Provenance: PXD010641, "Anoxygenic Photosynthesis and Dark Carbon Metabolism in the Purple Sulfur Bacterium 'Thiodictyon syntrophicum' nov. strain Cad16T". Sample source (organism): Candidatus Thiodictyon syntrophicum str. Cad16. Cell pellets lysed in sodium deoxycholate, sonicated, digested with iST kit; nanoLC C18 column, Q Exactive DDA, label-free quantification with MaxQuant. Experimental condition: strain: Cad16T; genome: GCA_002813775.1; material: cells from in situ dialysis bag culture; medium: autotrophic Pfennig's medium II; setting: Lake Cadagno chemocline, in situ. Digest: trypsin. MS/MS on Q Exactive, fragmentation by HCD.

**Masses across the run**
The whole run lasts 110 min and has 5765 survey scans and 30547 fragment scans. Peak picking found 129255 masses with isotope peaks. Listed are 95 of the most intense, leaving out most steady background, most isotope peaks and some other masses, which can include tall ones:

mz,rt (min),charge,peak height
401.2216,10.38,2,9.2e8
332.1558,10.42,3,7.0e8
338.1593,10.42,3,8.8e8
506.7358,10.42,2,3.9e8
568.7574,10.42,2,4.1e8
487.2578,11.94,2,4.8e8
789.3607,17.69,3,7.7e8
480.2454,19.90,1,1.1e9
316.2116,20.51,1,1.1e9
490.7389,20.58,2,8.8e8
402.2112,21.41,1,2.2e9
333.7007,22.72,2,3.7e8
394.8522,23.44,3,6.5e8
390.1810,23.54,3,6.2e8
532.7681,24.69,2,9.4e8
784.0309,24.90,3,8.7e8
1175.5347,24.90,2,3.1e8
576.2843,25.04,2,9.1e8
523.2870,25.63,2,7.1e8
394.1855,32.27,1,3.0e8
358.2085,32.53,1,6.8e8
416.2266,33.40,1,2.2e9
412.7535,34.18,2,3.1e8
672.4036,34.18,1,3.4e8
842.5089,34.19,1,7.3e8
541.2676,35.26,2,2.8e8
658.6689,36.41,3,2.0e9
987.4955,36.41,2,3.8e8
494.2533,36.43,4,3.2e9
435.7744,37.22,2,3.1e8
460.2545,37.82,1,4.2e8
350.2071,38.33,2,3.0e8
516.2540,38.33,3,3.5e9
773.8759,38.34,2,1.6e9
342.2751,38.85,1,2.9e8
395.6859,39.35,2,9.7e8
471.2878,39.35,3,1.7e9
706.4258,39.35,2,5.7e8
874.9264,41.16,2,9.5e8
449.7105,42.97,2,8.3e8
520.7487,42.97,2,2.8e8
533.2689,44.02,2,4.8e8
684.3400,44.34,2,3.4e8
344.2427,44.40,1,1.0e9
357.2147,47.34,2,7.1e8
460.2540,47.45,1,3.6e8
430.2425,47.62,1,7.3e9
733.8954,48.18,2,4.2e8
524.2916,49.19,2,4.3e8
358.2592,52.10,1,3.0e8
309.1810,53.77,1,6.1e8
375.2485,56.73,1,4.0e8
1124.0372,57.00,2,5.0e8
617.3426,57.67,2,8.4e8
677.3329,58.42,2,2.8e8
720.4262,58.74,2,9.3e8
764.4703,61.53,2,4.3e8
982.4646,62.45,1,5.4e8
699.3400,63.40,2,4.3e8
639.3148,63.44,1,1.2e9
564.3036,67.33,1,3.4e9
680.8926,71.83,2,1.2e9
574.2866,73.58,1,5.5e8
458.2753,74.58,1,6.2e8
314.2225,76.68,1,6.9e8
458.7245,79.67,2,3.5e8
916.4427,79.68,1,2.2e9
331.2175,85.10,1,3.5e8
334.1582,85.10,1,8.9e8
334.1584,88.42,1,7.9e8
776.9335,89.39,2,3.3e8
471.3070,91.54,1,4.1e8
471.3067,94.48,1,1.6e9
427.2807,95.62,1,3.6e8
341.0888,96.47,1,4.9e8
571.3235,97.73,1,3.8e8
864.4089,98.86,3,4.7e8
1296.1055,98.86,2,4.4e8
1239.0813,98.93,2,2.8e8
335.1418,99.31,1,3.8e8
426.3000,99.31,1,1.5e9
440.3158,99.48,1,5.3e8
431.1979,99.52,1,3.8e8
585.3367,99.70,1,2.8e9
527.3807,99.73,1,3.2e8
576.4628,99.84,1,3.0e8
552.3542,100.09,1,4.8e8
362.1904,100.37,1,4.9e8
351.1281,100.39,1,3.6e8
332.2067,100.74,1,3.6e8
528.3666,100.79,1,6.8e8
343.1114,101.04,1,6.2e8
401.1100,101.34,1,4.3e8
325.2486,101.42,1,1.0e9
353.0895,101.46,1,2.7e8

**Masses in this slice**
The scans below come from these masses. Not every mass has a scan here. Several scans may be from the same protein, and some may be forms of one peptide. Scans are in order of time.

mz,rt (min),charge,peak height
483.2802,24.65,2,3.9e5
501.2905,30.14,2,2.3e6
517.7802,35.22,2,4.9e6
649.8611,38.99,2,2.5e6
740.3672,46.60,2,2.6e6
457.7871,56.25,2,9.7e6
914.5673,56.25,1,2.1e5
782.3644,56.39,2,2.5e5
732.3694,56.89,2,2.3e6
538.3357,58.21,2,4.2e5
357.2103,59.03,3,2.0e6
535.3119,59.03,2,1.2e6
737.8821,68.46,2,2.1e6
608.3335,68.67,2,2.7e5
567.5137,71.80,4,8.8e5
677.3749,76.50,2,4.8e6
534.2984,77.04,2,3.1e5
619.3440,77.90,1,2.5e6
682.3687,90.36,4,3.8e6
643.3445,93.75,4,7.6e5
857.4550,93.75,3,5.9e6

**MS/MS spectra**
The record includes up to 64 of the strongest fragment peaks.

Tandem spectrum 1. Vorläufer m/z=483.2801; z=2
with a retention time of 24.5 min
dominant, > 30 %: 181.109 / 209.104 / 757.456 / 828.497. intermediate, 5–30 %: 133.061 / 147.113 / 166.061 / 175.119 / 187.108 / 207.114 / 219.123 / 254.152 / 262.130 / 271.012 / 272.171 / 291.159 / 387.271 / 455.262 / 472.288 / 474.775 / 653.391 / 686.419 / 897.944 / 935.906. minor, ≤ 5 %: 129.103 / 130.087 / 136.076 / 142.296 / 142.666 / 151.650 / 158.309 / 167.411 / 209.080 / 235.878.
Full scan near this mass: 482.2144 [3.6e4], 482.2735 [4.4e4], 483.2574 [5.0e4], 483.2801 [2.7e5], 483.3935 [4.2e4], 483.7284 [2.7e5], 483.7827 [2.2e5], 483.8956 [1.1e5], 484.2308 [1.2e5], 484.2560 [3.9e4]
Marked peaks: 175.119 = y1 +R, 472.288 = y4 +PSL, 686.419 = y6 +TL, 757.456 = y7 +A, 828.497 = y8 +A, 209.104 = b2 +HA, 455.262 = y4-NH3, 262.130 = b3-H2O, 181.109 = a2
Possible identities:
* HAATLPSLR (0.99)
Protein: Sulfate adenylyltransferase (sat, A0A2K8UAC5, Candidatus Thiodictyon)

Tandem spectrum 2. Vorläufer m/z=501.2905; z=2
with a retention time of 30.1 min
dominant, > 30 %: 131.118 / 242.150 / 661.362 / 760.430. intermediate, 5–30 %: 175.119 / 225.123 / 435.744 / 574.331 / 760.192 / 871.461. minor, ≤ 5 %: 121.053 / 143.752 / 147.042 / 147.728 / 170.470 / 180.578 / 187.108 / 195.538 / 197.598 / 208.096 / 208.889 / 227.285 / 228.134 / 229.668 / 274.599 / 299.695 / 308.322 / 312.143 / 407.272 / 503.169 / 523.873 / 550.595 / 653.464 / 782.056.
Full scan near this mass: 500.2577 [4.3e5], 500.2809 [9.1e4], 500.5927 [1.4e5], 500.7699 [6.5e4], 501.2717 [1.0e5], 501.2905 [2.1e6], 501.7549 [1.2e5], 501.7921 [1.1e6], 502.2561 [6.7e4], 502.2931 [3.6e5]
Marked peaks: 175.119 = y1 +R, 574.331 = y5, 661.362 = y6 +S, 760.430 = y7 +V, 242.150 = b2 +LQ, 871.461 = y8-NH3, 435.744 = y8-H2O 2+, 225.123 = b2-NH3, 187.108 = int(VS), 228.134 = int(QV)
Possible identities:
* LQVSGTQLR (0.99)
Protein: Sulfate adenylyltransferase (sat, A0A2K8UAC5, Candidatus Thiodictyon)

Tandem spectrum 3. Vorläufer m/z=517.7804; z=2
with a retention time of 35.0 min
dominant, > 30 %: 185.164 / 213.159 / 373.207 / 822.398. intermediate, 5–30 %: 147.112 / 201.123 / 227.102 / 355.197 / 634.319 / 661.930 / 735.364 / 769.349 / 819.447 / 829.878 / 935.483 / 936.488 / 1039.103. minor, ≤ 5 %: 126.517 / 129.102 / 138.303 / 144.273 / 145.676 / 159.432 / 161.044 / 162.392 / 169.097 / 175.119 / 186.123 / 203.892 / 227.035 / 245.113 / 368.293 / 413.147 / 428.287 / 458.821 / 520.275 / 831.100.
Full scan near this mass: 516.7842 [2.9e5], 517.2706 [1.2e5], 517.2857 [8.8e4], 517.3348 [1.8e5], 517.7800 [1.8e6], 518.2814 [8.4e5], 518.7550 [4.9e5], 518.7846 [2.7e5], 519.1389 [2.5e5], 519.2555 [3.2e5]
Marked peaks: 147.112 = y1 +K, 373.207 = y3 +PE, 520.275 = y4 +F, 634.319 = y6 +GG, 735.364 = y7 +T, 822.398 = y8 +S, 935.483 = y9 +L, 213.159 = b2 +VL, 129.102 = y1-H2O, 355.197 = y3-H2O, 185.164 = a2, 201.123 = int(LS), 227.102 = int(PE), 936.488 = y9 13C
Possible identities:
* VLSTGGFPEK (0.99)
Protein: Sulfate adenylyltransferase (sat, A0A2K8UAC5, Candidatus Thiodictyon)

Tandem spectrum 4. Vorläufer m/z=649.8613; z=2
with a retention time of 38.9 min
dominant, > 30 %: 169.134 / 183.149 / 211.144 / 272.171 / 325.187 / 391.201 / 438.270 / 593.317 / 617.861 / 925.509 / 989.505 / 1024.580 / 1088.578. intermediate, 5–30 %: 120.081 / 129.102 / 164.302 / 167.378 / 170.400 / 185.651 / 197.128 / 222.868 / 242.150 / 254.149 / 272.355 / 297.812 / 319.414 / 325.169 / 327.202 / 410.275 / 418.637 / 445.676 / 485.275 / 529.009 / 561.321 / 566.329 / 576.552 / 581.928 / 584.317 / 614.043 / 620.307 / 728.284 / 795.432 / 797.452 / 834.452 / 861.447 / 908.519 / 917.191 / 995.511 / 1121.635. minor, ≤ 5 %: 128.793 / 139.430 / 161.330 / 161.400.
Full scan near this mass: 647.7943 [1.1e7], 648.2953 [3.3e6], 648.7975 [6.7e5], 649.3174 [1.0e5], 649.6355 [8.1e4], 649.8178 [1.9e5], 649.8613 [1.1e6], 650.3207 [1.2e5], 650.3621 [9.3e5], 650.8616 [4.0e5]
Marked peaks: 391.201 = y3 +PM(+15.99)K, 620.307 = y5 +TQ, 861.447 = y7 +LQ, 989.505 = y9 +GA, 1088.578 = y10 +V, 593.317 = y11 2+ +P, 211.144 = b2 +LP, 438.270 = b5 +VGA, 908.519 = b9, 129.102 = y1-H2O, 327.202 = y3-CH4SO, 797.452 = y7-CH4SO, 925.509 = y9-CH4SO, 1024.580 = y10-CH4SO, 1121.635 = y11-CH4SO, 561.321 = y11-CH4SO 2+, 584.317 = y11-H2O 2+, 183.149 = a2, 410.275 = a5, 617.861 = prec-CH4SO 2+, 169.134 = int(PV-CO), 197.128 = int(PV), 242.150 = int(LQ), 254.149 = int(PVG), 325.187 = int(PVGA), 566.329 = int(PVGALQ)
Possible identities:
* LPVGALQTQPM(+15.99)K (0.99)
Protein: Sulfate adenylyltransferase (sat, A0A2K8UAC5, Candidatus Thiodictyon)

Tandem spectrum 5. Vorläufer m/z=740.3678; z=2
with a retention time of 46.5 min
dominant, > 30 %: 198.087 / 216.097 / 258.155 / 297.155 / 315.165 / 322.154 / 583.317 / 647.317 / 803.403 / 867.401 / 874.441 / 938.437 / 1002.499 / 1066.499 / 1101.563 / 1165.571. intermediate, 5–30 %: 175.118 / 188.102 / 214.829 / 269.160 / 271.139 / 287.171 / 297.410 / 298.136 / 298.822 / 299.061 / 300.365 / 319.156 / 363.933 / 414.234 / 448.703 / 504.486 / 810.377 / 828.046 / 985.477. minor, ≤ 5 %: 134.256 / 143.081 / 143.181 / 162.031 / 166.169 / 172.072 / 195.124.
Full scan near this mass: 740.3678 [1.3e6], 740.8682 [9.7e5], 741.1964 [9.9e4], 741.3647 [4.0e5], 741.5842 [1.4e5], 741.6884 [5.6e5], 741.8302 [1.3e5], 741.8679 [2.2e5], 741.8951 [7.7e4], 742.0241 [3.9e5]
Marked peaks: 175.118 = y1 +R, 322.154 = y2 +M(+15.99), 647.317 = y5 +PLD, 810.377 = y6 +Y, 867.401 = y7 +G, 938.437 = y8 +A, 1066.499 = y9 +Q, 1165.571 = y10 +V, 216.097 = b2 +NT, 315.165 = b3 +V, 414.234 = b4 +V, 258.155 = y2-CH4SO, 583.317 = y5-CH4SO, 803.403 = y7-CH4SO, 874.441 = y8-CH4SO, 1002.499 = y9-CH4SO, 1101.563 = y10-CH4SO, 198.087 = b2-H2O, 297.155 = b3-H2O, 298.136 = b3-NH3, 188.102 = a2, 287.171 = a3
Possible identities:
* NTVVQAGYPLDM(+15.99)R (0.99)
Protein: Sulfate adenylyltransferase (sat, A0A2K8UAC5, Candidatus Thiodictyon)

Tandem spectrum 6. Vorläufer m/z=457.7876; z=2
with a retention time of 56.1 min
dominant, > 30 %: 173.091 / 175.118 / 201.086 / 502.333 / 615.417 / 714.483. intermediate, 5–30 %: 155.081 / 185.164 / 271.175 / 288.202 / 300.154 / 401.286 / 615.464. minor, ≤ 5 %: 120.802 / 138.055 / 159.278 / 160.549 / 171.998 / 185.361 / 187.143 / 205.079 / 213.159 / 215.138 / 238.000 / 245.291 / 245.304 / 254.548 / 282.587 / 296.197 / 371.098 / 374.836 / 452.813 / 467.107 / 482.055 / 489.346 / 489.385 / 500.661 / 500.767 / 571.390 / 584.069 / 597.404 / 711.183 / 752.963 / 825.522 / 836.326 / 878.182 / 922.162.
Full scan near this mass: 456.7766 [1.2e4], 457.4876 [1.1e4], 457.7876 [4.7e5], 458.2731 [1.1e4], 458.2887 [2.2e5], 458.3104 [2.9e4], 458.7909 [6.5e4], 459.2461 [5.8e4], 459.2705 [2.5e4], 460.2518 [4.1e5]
Marked peaks: 175.118 = y1 +R, 288.202 = y2 +L, 401.286 = y3 +I, 502.333 = y4 +T, 615.417 = y5 +L, 714.483 = y6 +V, 201.086 = b2 +AE, 300.154 = b3 +V, 271.175 = y2-NH3, 597.404 = y5-H2O, 825.522 = y7-H2O, 173.091 = a2, 185.164 = int(VL-CO), 187.143 = int(LT-CO), 213.159 = int(VL), 215.138 = int(LT)
Possible identities:
* AEVLTILR (0.99)
Protein: Sulfate adenylyltransferase (sat, A0A2K8UAC5, Candidatus Thiodictyon)

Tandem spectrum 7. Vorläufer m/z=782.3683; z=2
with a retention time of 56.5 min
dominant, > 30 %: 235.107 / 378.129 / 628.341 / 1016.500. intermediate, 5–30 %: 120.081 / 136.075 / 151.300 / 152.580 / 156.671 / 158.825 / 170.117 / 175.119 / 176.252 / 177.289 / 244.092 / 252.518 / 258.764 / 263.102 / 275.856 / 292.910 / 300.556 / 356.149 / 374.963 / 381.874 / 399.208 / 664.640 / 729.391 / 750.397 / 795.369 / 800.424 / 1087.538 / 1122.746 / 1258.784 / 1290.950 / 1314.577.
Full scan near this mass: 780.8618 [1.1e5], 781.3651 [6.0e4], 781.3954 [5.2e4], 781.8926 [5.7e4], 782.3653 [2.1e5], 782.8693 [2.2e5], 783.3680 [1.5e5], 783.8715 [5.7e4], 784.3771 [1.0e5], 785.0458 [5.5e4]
Marked peaks: 175.119 = y1 +R, 628.341 = y5, 729.391 = y6 +T, 800.424 = y7 +A, 1016.500 = y9 +TD, 1087.538 = y10 +A, 263.102 = b2 +DF, 378.129 = b3 +D, 235.107 = a2, 120.081 = imm. F
Possible identities:
* DFDVATDATPEQVR (0.99)
Protein: Poly(A) polymerase I (pcnB, A0A2K8UAJ4, Candidatus Thiodictyon)

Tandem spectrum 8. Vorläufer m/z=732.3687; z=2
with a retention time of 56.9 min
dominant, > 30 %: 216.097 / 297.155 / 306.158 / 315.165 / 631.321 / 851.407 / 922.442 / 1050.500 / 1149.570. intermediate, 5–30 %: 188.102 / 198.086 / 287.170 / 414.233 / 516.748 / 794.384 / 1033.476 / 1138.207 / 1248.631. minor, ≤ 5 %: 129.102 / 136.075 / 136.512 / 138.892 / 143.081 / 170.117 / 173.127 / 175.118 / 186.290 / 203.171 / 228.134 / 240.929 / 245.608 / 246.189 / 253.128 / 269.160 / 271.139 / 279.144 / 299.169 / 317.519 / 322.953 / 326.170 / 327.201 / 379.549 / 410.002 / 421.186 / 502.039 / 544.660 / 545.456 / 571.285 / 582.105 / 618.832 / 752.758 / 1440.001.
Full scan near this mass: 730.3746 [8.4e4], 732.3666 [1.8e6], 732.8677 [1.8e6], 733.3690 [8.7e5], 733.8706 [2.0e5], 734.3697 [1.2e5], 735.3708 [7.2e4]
Against scan 5, this peptide measures about 16.00 Da lighter. Shared peaks include that scan's b2, b3, b4 and y1. Moved by the same mass: scan 5's y2 to 306.158, y5 to 631.321, y6 to 794.384, y7 to 851.407, y8 to 922.442.
Marked peaks: 175.118 = y1 +R, 306.158 = y2 +M, 421.186 = y3 +D, 631.321 = y5 +PL, 794.384 = y6 +Y, 851.407 = y7 +G, 922.442 = y8 +A, 1050.500 = y9 +Q, 1149.570 = y10 +V, 1248.631 = y11 +V, 216.097 = b2 +NT, 315.165 = b3 +V, 414.233 = b4 +V, 1033.476 = y9-NH3, 516.748 = y9-H2O 2+, 198.086 = b2-H2O, 297.155 = b3-H2O, 188.102 = a2, 287.170 = a3, 228.134 = int(VQ), 299.169 = int(VQA), 326.170 = int(PLD), 327.201 = int(VVQ), 136.075 = imm. Y
Possible identities:
* NTVVQAGYPLDMR (0.99)
Protein: Sulfate adenylyltransferase (sat, A0A2K8UAC5, Candidatus Thiodictyon)

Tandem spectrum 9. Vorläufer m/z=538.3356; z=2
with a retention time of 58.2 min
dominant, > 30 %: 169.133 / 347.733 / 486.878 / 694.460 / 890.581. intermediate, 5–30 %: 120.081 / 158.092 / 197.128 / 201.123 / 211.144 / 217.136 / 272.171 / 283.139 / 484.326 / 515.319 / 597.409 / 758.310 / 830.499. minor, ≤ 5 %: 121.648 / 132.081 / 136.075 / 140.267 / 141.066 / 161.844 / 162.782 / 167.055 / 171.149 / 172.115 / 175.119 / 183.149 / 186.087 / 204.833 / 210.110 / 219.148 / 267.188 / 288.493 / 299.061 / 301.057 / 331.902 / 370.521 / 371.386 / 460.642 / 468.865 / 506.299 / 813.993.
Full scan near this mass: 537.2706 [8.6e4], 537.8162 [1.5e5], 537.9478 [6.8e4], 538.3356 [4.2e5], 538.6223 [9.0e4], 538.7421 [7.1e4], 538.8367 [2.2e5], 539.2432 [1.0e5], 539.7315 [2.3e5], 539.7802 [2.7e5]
Marked peaks: 175.119 = y1 +R, 272.171 = y2 +P, 484.326 = y4 +IV, 597.409 = y5 +L, 694.460 = y6 +P, 347.733 = y6 2+, 890.581 = y8 +PV, 186.087 = b2 +NA, 283.139 = b3 +P, 158.092 = a2, 169.133 = int(PV-CO), 183.149 = int(PL-CO), 197.128 = int(PV), 211.144 = int(PL)
Possible identities:
* NAPVPLIVPR (0.99)
Protein: Poly(A) polymerase I (pcnB, A0A2K8UAJ4, Candidatus Thiodictyon)

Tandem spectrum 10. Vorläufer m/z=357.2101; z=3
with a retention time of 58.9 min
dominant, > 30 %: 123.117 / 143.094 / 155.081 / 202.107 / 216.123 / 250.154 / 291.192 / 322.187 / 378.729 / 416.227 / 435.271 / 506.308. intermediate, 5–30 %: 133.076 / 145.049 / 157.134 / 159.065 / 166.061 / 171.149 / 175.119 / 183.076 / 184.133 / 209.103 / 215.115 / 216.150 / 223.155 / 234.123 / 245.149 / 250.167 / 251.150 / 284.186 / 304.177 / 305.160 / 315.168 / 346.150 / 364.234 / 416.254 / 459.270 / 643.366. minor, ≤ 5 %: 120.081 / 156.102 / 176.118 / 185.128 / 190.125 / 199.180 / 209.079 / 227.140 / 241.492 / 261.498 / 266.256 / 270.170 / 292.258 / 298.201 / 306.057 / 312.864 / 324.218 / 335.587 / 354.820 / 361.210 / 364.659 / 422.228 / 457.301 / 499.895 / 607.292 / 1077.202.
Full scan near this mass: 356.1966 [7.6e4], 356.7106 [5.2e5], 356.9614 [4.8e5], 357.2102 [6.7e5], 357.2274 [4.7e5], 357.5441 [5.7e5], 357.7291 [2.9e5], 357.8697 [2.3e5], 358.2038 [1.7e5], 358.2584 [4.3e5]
Marked peaks: 175.119 = y1 +R, 322.187 = y2 +F, 435.271 = y3 +L, 506.308 = y4 +A, 643.366 = y5 +H, 378.729 = y6 2+ +L, 304.177 = y2-H2O, 305.160 = y2-NH3, 183.076 = b2-H2O, 364.234 = int(LLH), 120.081 = imm. F
Possible identities:
* EALLHALFR (0.99)
Protein: Sulfate adenylyltransferase (sat, A0A2K8UAC5, Candidatus Thiodictyon)

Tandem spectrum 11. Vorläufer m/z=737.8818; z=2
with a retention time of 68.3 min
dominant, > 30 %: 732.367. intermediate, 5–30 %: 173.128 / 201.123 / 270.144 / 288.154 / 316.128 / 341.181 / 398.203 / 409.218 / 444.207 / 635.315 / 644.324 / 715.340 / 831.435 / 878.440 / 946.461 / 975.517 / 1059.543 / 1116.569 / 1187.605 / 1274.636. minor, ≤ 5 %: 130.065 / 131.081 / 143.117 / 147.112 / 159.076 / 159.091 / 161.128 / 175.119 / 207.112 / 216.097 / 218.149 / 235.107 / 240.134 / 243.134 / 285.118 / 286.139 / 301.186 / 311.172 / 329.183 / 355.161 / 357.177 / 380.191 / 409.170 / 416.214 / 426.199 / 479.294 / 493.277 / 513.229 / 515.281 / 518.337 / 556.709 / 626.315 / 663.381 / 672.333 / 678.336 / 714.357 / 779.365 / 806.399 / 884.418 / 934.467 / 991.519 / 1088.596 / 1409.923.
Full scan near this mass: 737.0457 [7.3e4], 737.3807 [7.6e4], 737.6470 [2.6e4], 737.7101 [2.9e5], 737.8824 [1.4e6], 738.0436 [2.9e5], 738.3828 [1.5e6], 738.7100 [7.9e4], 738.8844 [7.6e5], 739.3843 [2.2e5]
Marked peaks: 175.119 = y1 +R, 409.218 = y3 +FS, 635.315 = y5 +PE, 732.367 = y6 +P, 831.435 = y7 +V, 946.461 = y8 +D, 1059.543 = y9 +L, 1116.569 = y10 +G, 1187.605 = y11 +A, 1274.636 = y12 +S, 201.123 = b2 +SL, 288.154 = b3 +S, 416.214 = b5 +AG, 644.324 = b7 +LD, 714.357 = y6-H2O, 715.340 = y6-NH3, 270.144 = b3-H2O, 341.181 = b4-H2O, 398.203 = b5-H2O, 626.315 = b7-H2O, 173.128 = a2, 131.081 = int(SA-CO), 159.076 = int(SA), 207.112 = int(FS-CO), 216.097 = int(SAG), 235.107 = int(FS), 286.139 = int(GLD), 329.183 = int(LSAG), 357.177 = int(AGLD)
Possible identities:
* SLSAGLDVPPEFSR (0.99)
Protein: Sulfate adenylyltransferase (sat, A0A2K8UAC5, Candidatus Thiodictyon)

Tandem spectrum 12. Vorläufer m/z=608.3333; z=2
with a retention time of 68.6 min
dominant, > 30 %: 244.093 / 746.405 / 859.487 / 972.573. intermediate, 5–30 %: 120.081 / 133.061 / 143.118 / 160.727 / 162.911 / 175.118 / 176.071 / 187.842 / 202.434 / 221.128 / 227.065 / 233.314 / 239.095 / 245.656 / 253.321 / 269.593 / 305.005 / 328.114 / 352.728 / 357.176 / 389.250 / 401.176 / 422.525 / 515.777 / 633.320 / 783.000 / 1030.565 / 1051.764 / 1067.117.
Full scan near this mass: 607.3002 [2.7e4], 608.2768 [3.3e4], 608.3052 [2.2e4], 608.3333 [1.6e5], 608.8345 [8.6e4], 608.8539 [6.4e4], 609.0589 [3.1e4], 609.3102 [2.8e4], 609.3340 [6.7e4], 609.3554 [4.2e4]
Marked peaks: 175.118 = y1 +R, 389.250 = y3 +TL, 633.320 = y5 +ED, 746.405 = y6 +L, 859.487 = y7 +L, 972.573 = y8 +I, 244.093 = b2 +DQ, 357.176 = b3 +I, 227.065 = b2-NH3
Possible identities:
* DQILLEDTLR (0.99)
Protein: DUF1257 domain-containing protein (THSYN_12395, A0A2K8U7W6, Candidatus Thiodictyon)

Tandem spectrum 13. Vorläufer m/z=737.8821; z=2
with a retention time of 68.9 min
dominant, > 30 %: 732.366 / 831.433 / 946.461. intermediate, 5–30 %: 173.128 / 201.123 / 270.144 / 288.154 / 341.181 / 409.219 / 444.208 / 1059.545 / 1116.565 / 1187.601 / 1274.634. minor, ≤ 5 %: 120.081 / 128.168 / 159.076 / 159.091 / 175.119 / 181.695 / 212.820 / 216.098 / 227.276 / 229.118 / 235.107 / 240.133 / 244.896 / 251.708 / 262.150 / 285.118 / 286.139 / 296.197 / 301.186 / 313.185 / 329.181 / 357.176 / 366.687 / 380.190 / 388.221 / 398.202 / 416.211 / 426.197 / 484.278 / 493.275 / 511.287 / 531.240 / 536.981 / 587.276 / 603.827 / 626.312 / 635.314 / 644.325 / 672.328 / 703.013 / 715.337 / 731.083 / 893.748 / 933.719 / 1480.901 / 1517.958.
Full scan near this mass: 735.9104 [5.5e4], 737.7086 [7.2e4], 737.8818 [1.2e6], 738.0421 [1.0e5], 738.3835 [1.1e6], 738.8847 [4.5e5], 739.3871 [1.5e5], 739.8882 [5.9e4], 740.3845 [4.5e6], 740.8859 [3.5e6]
Same precursor as scan 11. Shared peaks include scan 11's y5, y6, y7, y8, y9, y10, y11 and y12.
Marked peaks: 175.119 = y1 +R, 262.150 = y2 +S, 409.219 = y3 +F, 635.314 = y5 +PE, 732.366 = y6 +P, 831.433 = y7 +V, 946.461 = y8 +D, 1059.545 = y9 +L, 1116.565 = y10 +G, 1187.601 = y11 +A, 1274.634 = y12 +S, 201.123 = b2 +SL, 288.154 = b3 +S, 416.211 = b5 +AG, 644.325 = b7 +LD, 715.337 = y6-NH3, 270.144 = b3-H2O, 341.181 = b4-H2O, 398.202 = b5-H2O, 511.287 = b6-H2O, 626.312 = b7-H2O, 173.128 = a2, 388.221 = a5, 159.076 = int(SA), 216.098 = int(SAG), 229.118 = int(LD), 235.107 = int(FS), 286.139 = int(GLD), 329.181 = int(LSAG), 357.176 = int(AGLD), 120.081 = imm. F
Possible identities:
* SLSAGLDVPPEFSR (0.99)
Protein: Sulfate adenylyltransferase (sat, A0A2K8UAC5, Candidatus Thiodictyon)

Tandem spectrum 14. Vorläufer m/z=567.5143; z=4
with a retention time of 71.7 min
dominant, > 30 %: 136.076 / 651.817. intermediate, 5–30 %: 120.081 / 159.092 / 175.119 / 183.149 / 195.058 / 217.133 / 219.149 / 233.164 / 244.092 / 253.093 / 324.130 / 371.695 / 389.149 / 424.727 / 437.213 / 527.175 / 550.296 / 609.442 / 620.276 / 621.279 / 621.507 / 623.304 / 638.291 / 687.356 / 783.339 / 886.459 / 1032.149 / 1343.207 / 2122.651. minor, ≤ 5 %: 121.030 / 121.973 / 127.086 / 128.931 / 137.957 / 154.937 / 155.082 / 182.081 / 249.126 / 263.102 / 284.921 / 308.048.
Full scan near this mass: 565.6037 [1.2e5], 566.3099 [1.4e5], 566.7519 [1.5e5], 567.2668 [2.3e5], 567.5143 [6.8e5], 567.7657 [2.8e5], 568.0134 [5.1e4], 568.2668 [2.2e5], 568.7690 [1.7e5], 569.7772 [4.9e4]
Marked peaks: 175.119 = y1 +R, 437.213 = y3 +FD, 550.296 = y4 +I, 687.356 = y5 +H, 886.459 = y7 +AQ, 623.304 = y10 2+ +PFD, 651.817 = y11 2+ +G, 253.093 = b2 +DH, 324.130 = b3 +A, 638.291 = b7, 620.276 = b7-H2O, 783.339 = b8-H2O, 127.086 = int(GP-CO), 155.082 = int(GP), 263.102 = int(FD), 120.081 = imm. F, 136.076 = imm. Y, 621.279 = b7-H2O 13C
Possible identities:
* DHAGVGTYYGPFDAQHIFDR isolated at M+1 (0.99)
Protein: Sulfate adenylyltransferase (sat, A0A2K8UAC5, Candidatus Thiodictyon)

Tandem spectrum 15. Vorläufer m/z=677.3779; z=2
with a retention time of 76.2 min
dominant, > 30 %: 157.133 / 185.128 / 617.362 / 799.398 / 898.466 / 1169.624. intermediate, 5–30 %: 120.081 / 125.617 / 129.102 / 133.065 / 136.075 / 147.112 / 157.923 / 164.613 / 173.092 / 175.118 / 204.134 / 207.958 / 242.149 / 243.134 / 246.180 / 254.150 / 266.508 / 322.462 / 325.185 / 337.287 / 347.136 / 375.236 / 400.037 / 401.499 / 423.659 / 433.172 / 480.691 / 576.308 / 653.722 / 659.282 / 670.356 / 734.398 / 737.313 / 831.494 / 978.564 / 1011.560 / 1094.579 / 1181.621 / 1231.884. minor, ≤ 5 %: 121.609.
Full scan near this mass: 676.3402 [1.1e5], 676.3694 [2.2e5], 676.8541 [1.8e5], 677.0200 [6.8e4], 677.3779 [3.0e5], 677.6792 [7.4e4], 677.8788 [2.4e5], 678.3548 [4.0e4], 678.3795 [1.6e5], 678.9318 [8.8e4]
Marked peaks: 147.112 = y1 +K, 246.180 = y2 +V, 670.356 = y5 +NYF, 799.398 = y6 +E, 898.466 = y7 +V, 1011.560 = y8 +L, 1169.624 = y10 +GT, 185.128 = b2 +AI, 242.149 = b3 +G, 129.102 = y1-H2O, 375.236 = y3-H2O, 1094.579 = y9-H2O, 576.308 = y10-H2O 2+, 325.185 = b4-H2O, 157.133 = a2, 120.081 = imm. F, 136.075 = imm. Y
Possible identities:
* AIGTLVENYFVK (0.99)
Protein: Sulfate adenylyltransferase (sat, A0A2K8UAC5, Candidatus Thiodictyon)

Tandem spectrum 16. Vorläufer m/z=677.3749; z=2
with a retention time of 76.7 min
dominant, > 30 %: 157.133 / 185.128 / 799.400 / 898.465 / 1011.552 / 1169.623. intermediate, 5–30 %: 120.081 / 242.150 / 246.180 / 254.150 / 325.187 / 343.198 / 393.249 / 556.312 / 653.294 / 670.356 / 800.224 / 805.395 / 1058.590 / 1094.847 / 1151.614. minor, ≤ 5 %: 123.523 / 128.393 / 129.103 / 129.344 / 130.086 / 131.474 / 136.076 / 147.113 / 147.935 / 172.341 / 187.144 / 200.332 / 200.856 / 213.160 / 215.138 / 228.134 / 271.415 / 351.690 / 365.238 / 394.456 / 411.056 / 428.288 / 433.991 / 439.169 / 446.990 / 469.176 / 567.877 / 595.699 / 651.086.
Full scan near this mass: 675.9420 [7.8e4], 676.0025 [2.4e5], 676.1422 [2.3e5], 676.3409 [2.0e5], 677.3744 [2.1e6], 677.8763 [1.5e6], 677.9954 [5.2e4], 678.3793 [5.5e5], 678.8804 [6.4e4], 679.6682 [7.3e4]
Same precursor as scan 15. The peaks in common include that scan's b3, y1, y2, y5, y6, y7, y8 and y10.
Marked peaks: 147.113 = y1 +K, 246.180 = y2 +V, 393.249 = y3 +F, 556.312 = y4 +Y, 670.356 = y5 +N, 799.400 = y6 +E, 898.465 = y7 +V, 1011.552 = y8 +L, 1169.623 = y10 +GT, 185.128 = b2 +AI, 242.150 = b3 +G, 343.198 = b4 +T, 129.103 = y1-H2O, 130.086 = y1-NH3, 1151.614 = y10-H2O, 325.187 = b4-H2O, 157.133 = a2, 187.144 = int(TL-CO), 213.160 = int(LV), 215.138 = int(TL), 120.081 = imm. F, 136.076 = imm. Y
Possible identities:
* AIGTLVENYFVK (0.99)
Protein: Sulfate adenylyltransferase (sat, A0A2K8UAC5, Candidatus Thiodictyon)

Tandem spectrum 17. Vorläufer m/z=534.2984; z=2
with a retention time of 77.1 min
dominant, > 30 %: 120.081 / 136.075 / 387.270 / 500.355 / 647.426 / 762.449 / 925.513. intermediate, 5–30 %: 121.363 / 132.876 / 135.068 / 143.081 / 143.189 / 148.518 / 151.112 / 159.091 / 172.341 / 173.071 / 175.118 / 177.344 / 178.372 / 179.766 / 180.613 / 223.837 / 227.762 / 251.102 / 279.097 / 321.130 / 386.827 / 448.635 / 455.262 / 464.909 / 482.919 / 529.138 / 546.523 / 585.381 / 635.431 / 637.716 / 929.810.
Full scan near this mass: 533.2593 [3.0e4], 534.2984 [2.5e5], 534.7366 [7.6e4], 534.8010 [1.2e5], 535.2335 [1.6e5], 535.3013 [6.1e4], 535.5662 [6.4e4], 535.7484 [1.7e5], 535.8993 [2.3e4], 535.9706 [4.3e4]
Marked peaks: 175.118 = y1 +R, 387.270 = y3 +VL, 500.355 = y4 +L, 647.426 = y5 +F, 762.449 = y6 +D, 925.513 = y7 +Y, 143.081 = b2 +AA, 251.102 = int(YD-CO), 279.097 = int(YD), 120.081 = imm. F, 136.075 = imm. Y
Possible identities:
* AAYDFLVLR (0.99)
Protein: Poly(A) polymerase I (pcnB, A0A2K8UAJ4, Candidatus Thiodictyon)

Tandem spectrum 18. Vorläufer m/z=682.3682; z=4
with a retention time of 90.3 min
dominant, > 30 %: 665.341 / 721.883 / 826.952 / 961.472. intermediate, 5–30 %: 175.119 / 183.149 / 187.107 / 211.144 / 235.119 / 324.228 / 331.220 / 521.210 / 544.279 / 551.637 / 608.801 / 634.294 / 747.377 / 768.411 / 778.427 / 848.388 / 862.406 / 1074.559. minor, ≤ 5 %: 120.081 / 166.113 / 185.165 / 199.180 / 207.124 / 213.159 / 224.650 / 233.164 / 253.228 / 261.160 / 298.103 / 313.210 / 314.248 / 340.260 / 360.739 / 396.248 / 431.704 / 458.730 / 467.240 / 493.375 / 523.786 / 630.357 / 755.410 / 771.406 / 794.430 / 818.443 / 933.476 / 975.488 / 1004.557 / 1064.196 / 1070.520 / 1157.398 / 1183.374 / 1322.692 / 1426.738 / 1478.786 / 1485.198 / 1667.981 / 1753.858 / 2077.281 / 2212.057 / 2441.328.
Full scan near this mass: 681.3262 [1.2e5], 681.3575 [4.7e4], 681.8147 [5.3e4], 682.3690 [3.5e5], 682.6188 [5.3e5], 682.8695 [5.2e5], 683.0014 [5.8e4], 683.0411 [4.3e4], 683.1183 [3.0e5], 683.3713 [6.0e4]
Marked peaks: 175.119 = y1 +R, 331.220 = y2 +R, 166.113 = y2 2+, 544.279 = y9 2+, 608.801 = y10 2+ +E, 665.341 = y11 2+ +L, 721.883 = y12 2+ +L, 778.427 = y13 2+ +L, 826.952 = y14 2+ +P, 551.637 = y14 3+, 213.159 = b2 +LV, 848.388 = b9, 961.472 = b10 +L, 1074.559 = b11 +L, 313.210 = y2-H2O, 755.410 = y6-NH3, 1070.520 = y9-NH3, 818.443 = y14-NH3 2+, 185.165 = a2, 933.476 = a10, 183.149 = int(LP-CO), 207.124 = int(PH-CO), 211.144 = int(LP), 235.119 = int(PH), 324.228 = int(LLP), 340.260 = int(LLL), 521.210 = int(PHGGGD)
Possible identities:
* LVDPHGGGDLLPLLLEGEELAQERR (0.90)
Protein: Sulfate adenylyltransferase (sat, A0A2K8UAC5, Candidatus Thiodictyon)

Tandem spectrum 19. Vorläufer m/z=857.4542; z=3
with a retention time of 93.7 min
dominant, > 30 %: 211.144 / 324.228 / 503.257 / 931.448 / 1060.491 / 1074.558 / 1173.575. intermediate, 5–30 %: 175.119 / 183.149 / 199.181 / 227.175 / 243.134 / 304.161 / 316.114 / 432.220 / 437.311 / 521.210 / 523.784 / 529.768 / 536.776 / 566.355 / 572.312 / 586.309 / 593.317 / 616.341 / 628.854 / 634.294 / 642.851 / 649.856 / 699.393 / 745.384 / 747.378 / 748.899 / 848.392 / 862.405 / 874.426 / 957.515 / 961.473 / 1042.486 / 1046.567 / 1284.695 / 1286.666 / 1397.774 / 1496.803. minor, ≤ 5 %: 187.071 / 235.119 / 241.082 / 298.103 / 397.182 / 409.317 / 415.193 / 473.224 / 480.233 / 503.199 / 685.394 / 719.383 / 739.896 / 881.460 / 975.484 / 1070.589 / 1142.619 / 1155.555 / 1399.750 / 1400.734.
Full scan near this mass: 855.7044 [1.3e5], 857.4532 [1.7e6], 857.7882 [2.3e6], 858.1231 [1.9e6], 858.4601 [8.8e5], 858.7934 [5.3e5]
Compared with scan 18, the neutral mass is about 156.10 Da lighter. The peaks in common include that scan's b9, b10, b11 and y1. Moved by the same mass, divided by the ion's charge: that scan's y14 2+ to 748.899 (y13 2+ here).
Marked peaks: 175.119 = y1 +R, 304.161 = y2 +E, 432.220 = y3 +Q, 503.257 = y4 +A, 616.341 = y5 +L, 745.384 = y6 +E, 874.426 = y7 +E, 931.448 = y8 +G, 1060.491 = y9 +E, 1173.575 = y10 +L, 1286.666 = y11 +L, 1399.750 = y12 +L, 1496.803 = y13 +P, 748.899 = y13 2+, 848.392 = b9, 961.473 = b10 +L, 1074.558 = b11 +L, 586.309 = b12 2+ +P, 1284.695 = b13 +L, 642.851 = b13 2+, 1397.774 = b14 +L, 699.393 = b14 2+, 415.193 = y3-NH3, 1042.486 = y9-H2O, 1155.555 = y10-H2O, 739.896 = y13-H2O 2+, 1046.567 = a11, 183.149 = int(LP-CO), 187.071 = int(EG), 199.181 = int(LL-CO), 211.144 = int(LP), 227.175 = int(LL), 235.119 = int(PH), 243.134 = int(LE), 298.103 = int(EGE-H2O), 316.114 = int(EGE), 324.228 = int(LLP), 437.311 = int(LLPL), 521.210 = int(PHGGGD), 566.355 = int(PLLLE)
Possible identities:
* LVDPHGGGDLLPLLLEGEELAQER (0.99)
Protein: Sulfate adenylyltransferase (sat, A0A2K8UAC5, Candidatus Thiodictyon)

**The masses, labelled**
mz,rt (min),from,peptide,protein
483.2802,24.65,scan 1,HAATLPSLR,sat
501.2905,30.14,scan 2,LQVSGTQLR,sat
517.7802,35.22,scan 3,VLSTGGFPEK,sat
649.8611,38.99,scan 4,LPVGALQTQPM(+15.99)K,sat
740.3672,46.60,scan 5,NTVVQAGYPLDM(+15.99)R,sat
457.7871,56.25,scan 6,AEVLTILR,sat
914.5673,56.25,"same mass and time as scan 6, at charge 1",AEVLTILR,sat
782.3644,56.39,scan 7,DFDVATDATPEQVR,pcnB
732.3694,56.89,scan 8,NTVVQAGYPLDMR,sat
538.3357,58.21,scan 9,NAPVPLIVPR,pcnB
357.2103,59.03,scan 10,EALLHALFR,sat
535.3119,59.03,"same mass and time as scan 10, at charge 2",EALLHALFR,sat
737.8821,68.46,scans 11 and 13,SLSAGLDVPPEFSR,sat
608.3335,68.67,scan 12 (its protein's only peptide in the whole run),DQILLEDTLR,DUF1257 domain-containing protein (A0A2K8U7W6) (rests on one peptide)
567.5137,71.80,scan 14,DHAGVGTYYGPFDAQHIFDR isolated at M+1,sat
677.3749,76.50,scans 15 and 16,AIGTLVENYFVK,sat
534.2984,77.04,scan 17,AAYDFLVLR,pcnB
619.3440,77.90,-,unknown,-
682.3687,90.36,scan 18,LVDPHGGGDLLPLLLEGEELAQERR,sat
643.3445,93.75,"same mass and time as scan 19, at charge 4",LVDPHGGGDLLPLLLEGEELAQER,sat
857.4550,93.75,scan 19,LVDPHGGGDLLPLLLEGEELAQER,sat

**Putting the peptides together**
- Scans 1, 2, 3, 4, 5, 6, 8, 10, 11, 13, 14, 15, 16, 18 and 19: 12 peptides of Sulfate adenylyltransferase (sat, A0A2K8UAC5, Candidatus Thiodictyon). These scans cover residues 3-36, 161-170, 242-266, 272-280, 293-324, 351-359 and 361-382 of its 391 residues.
- Scans 7, 9 and 17: 3 peptides of Poly(A) polymerase I (pcnB, A0A2K8UAJ4, Candidatus Thiodictyon). These scans cover residues 11-20, 66-79 and 381-389 of its 458 residues.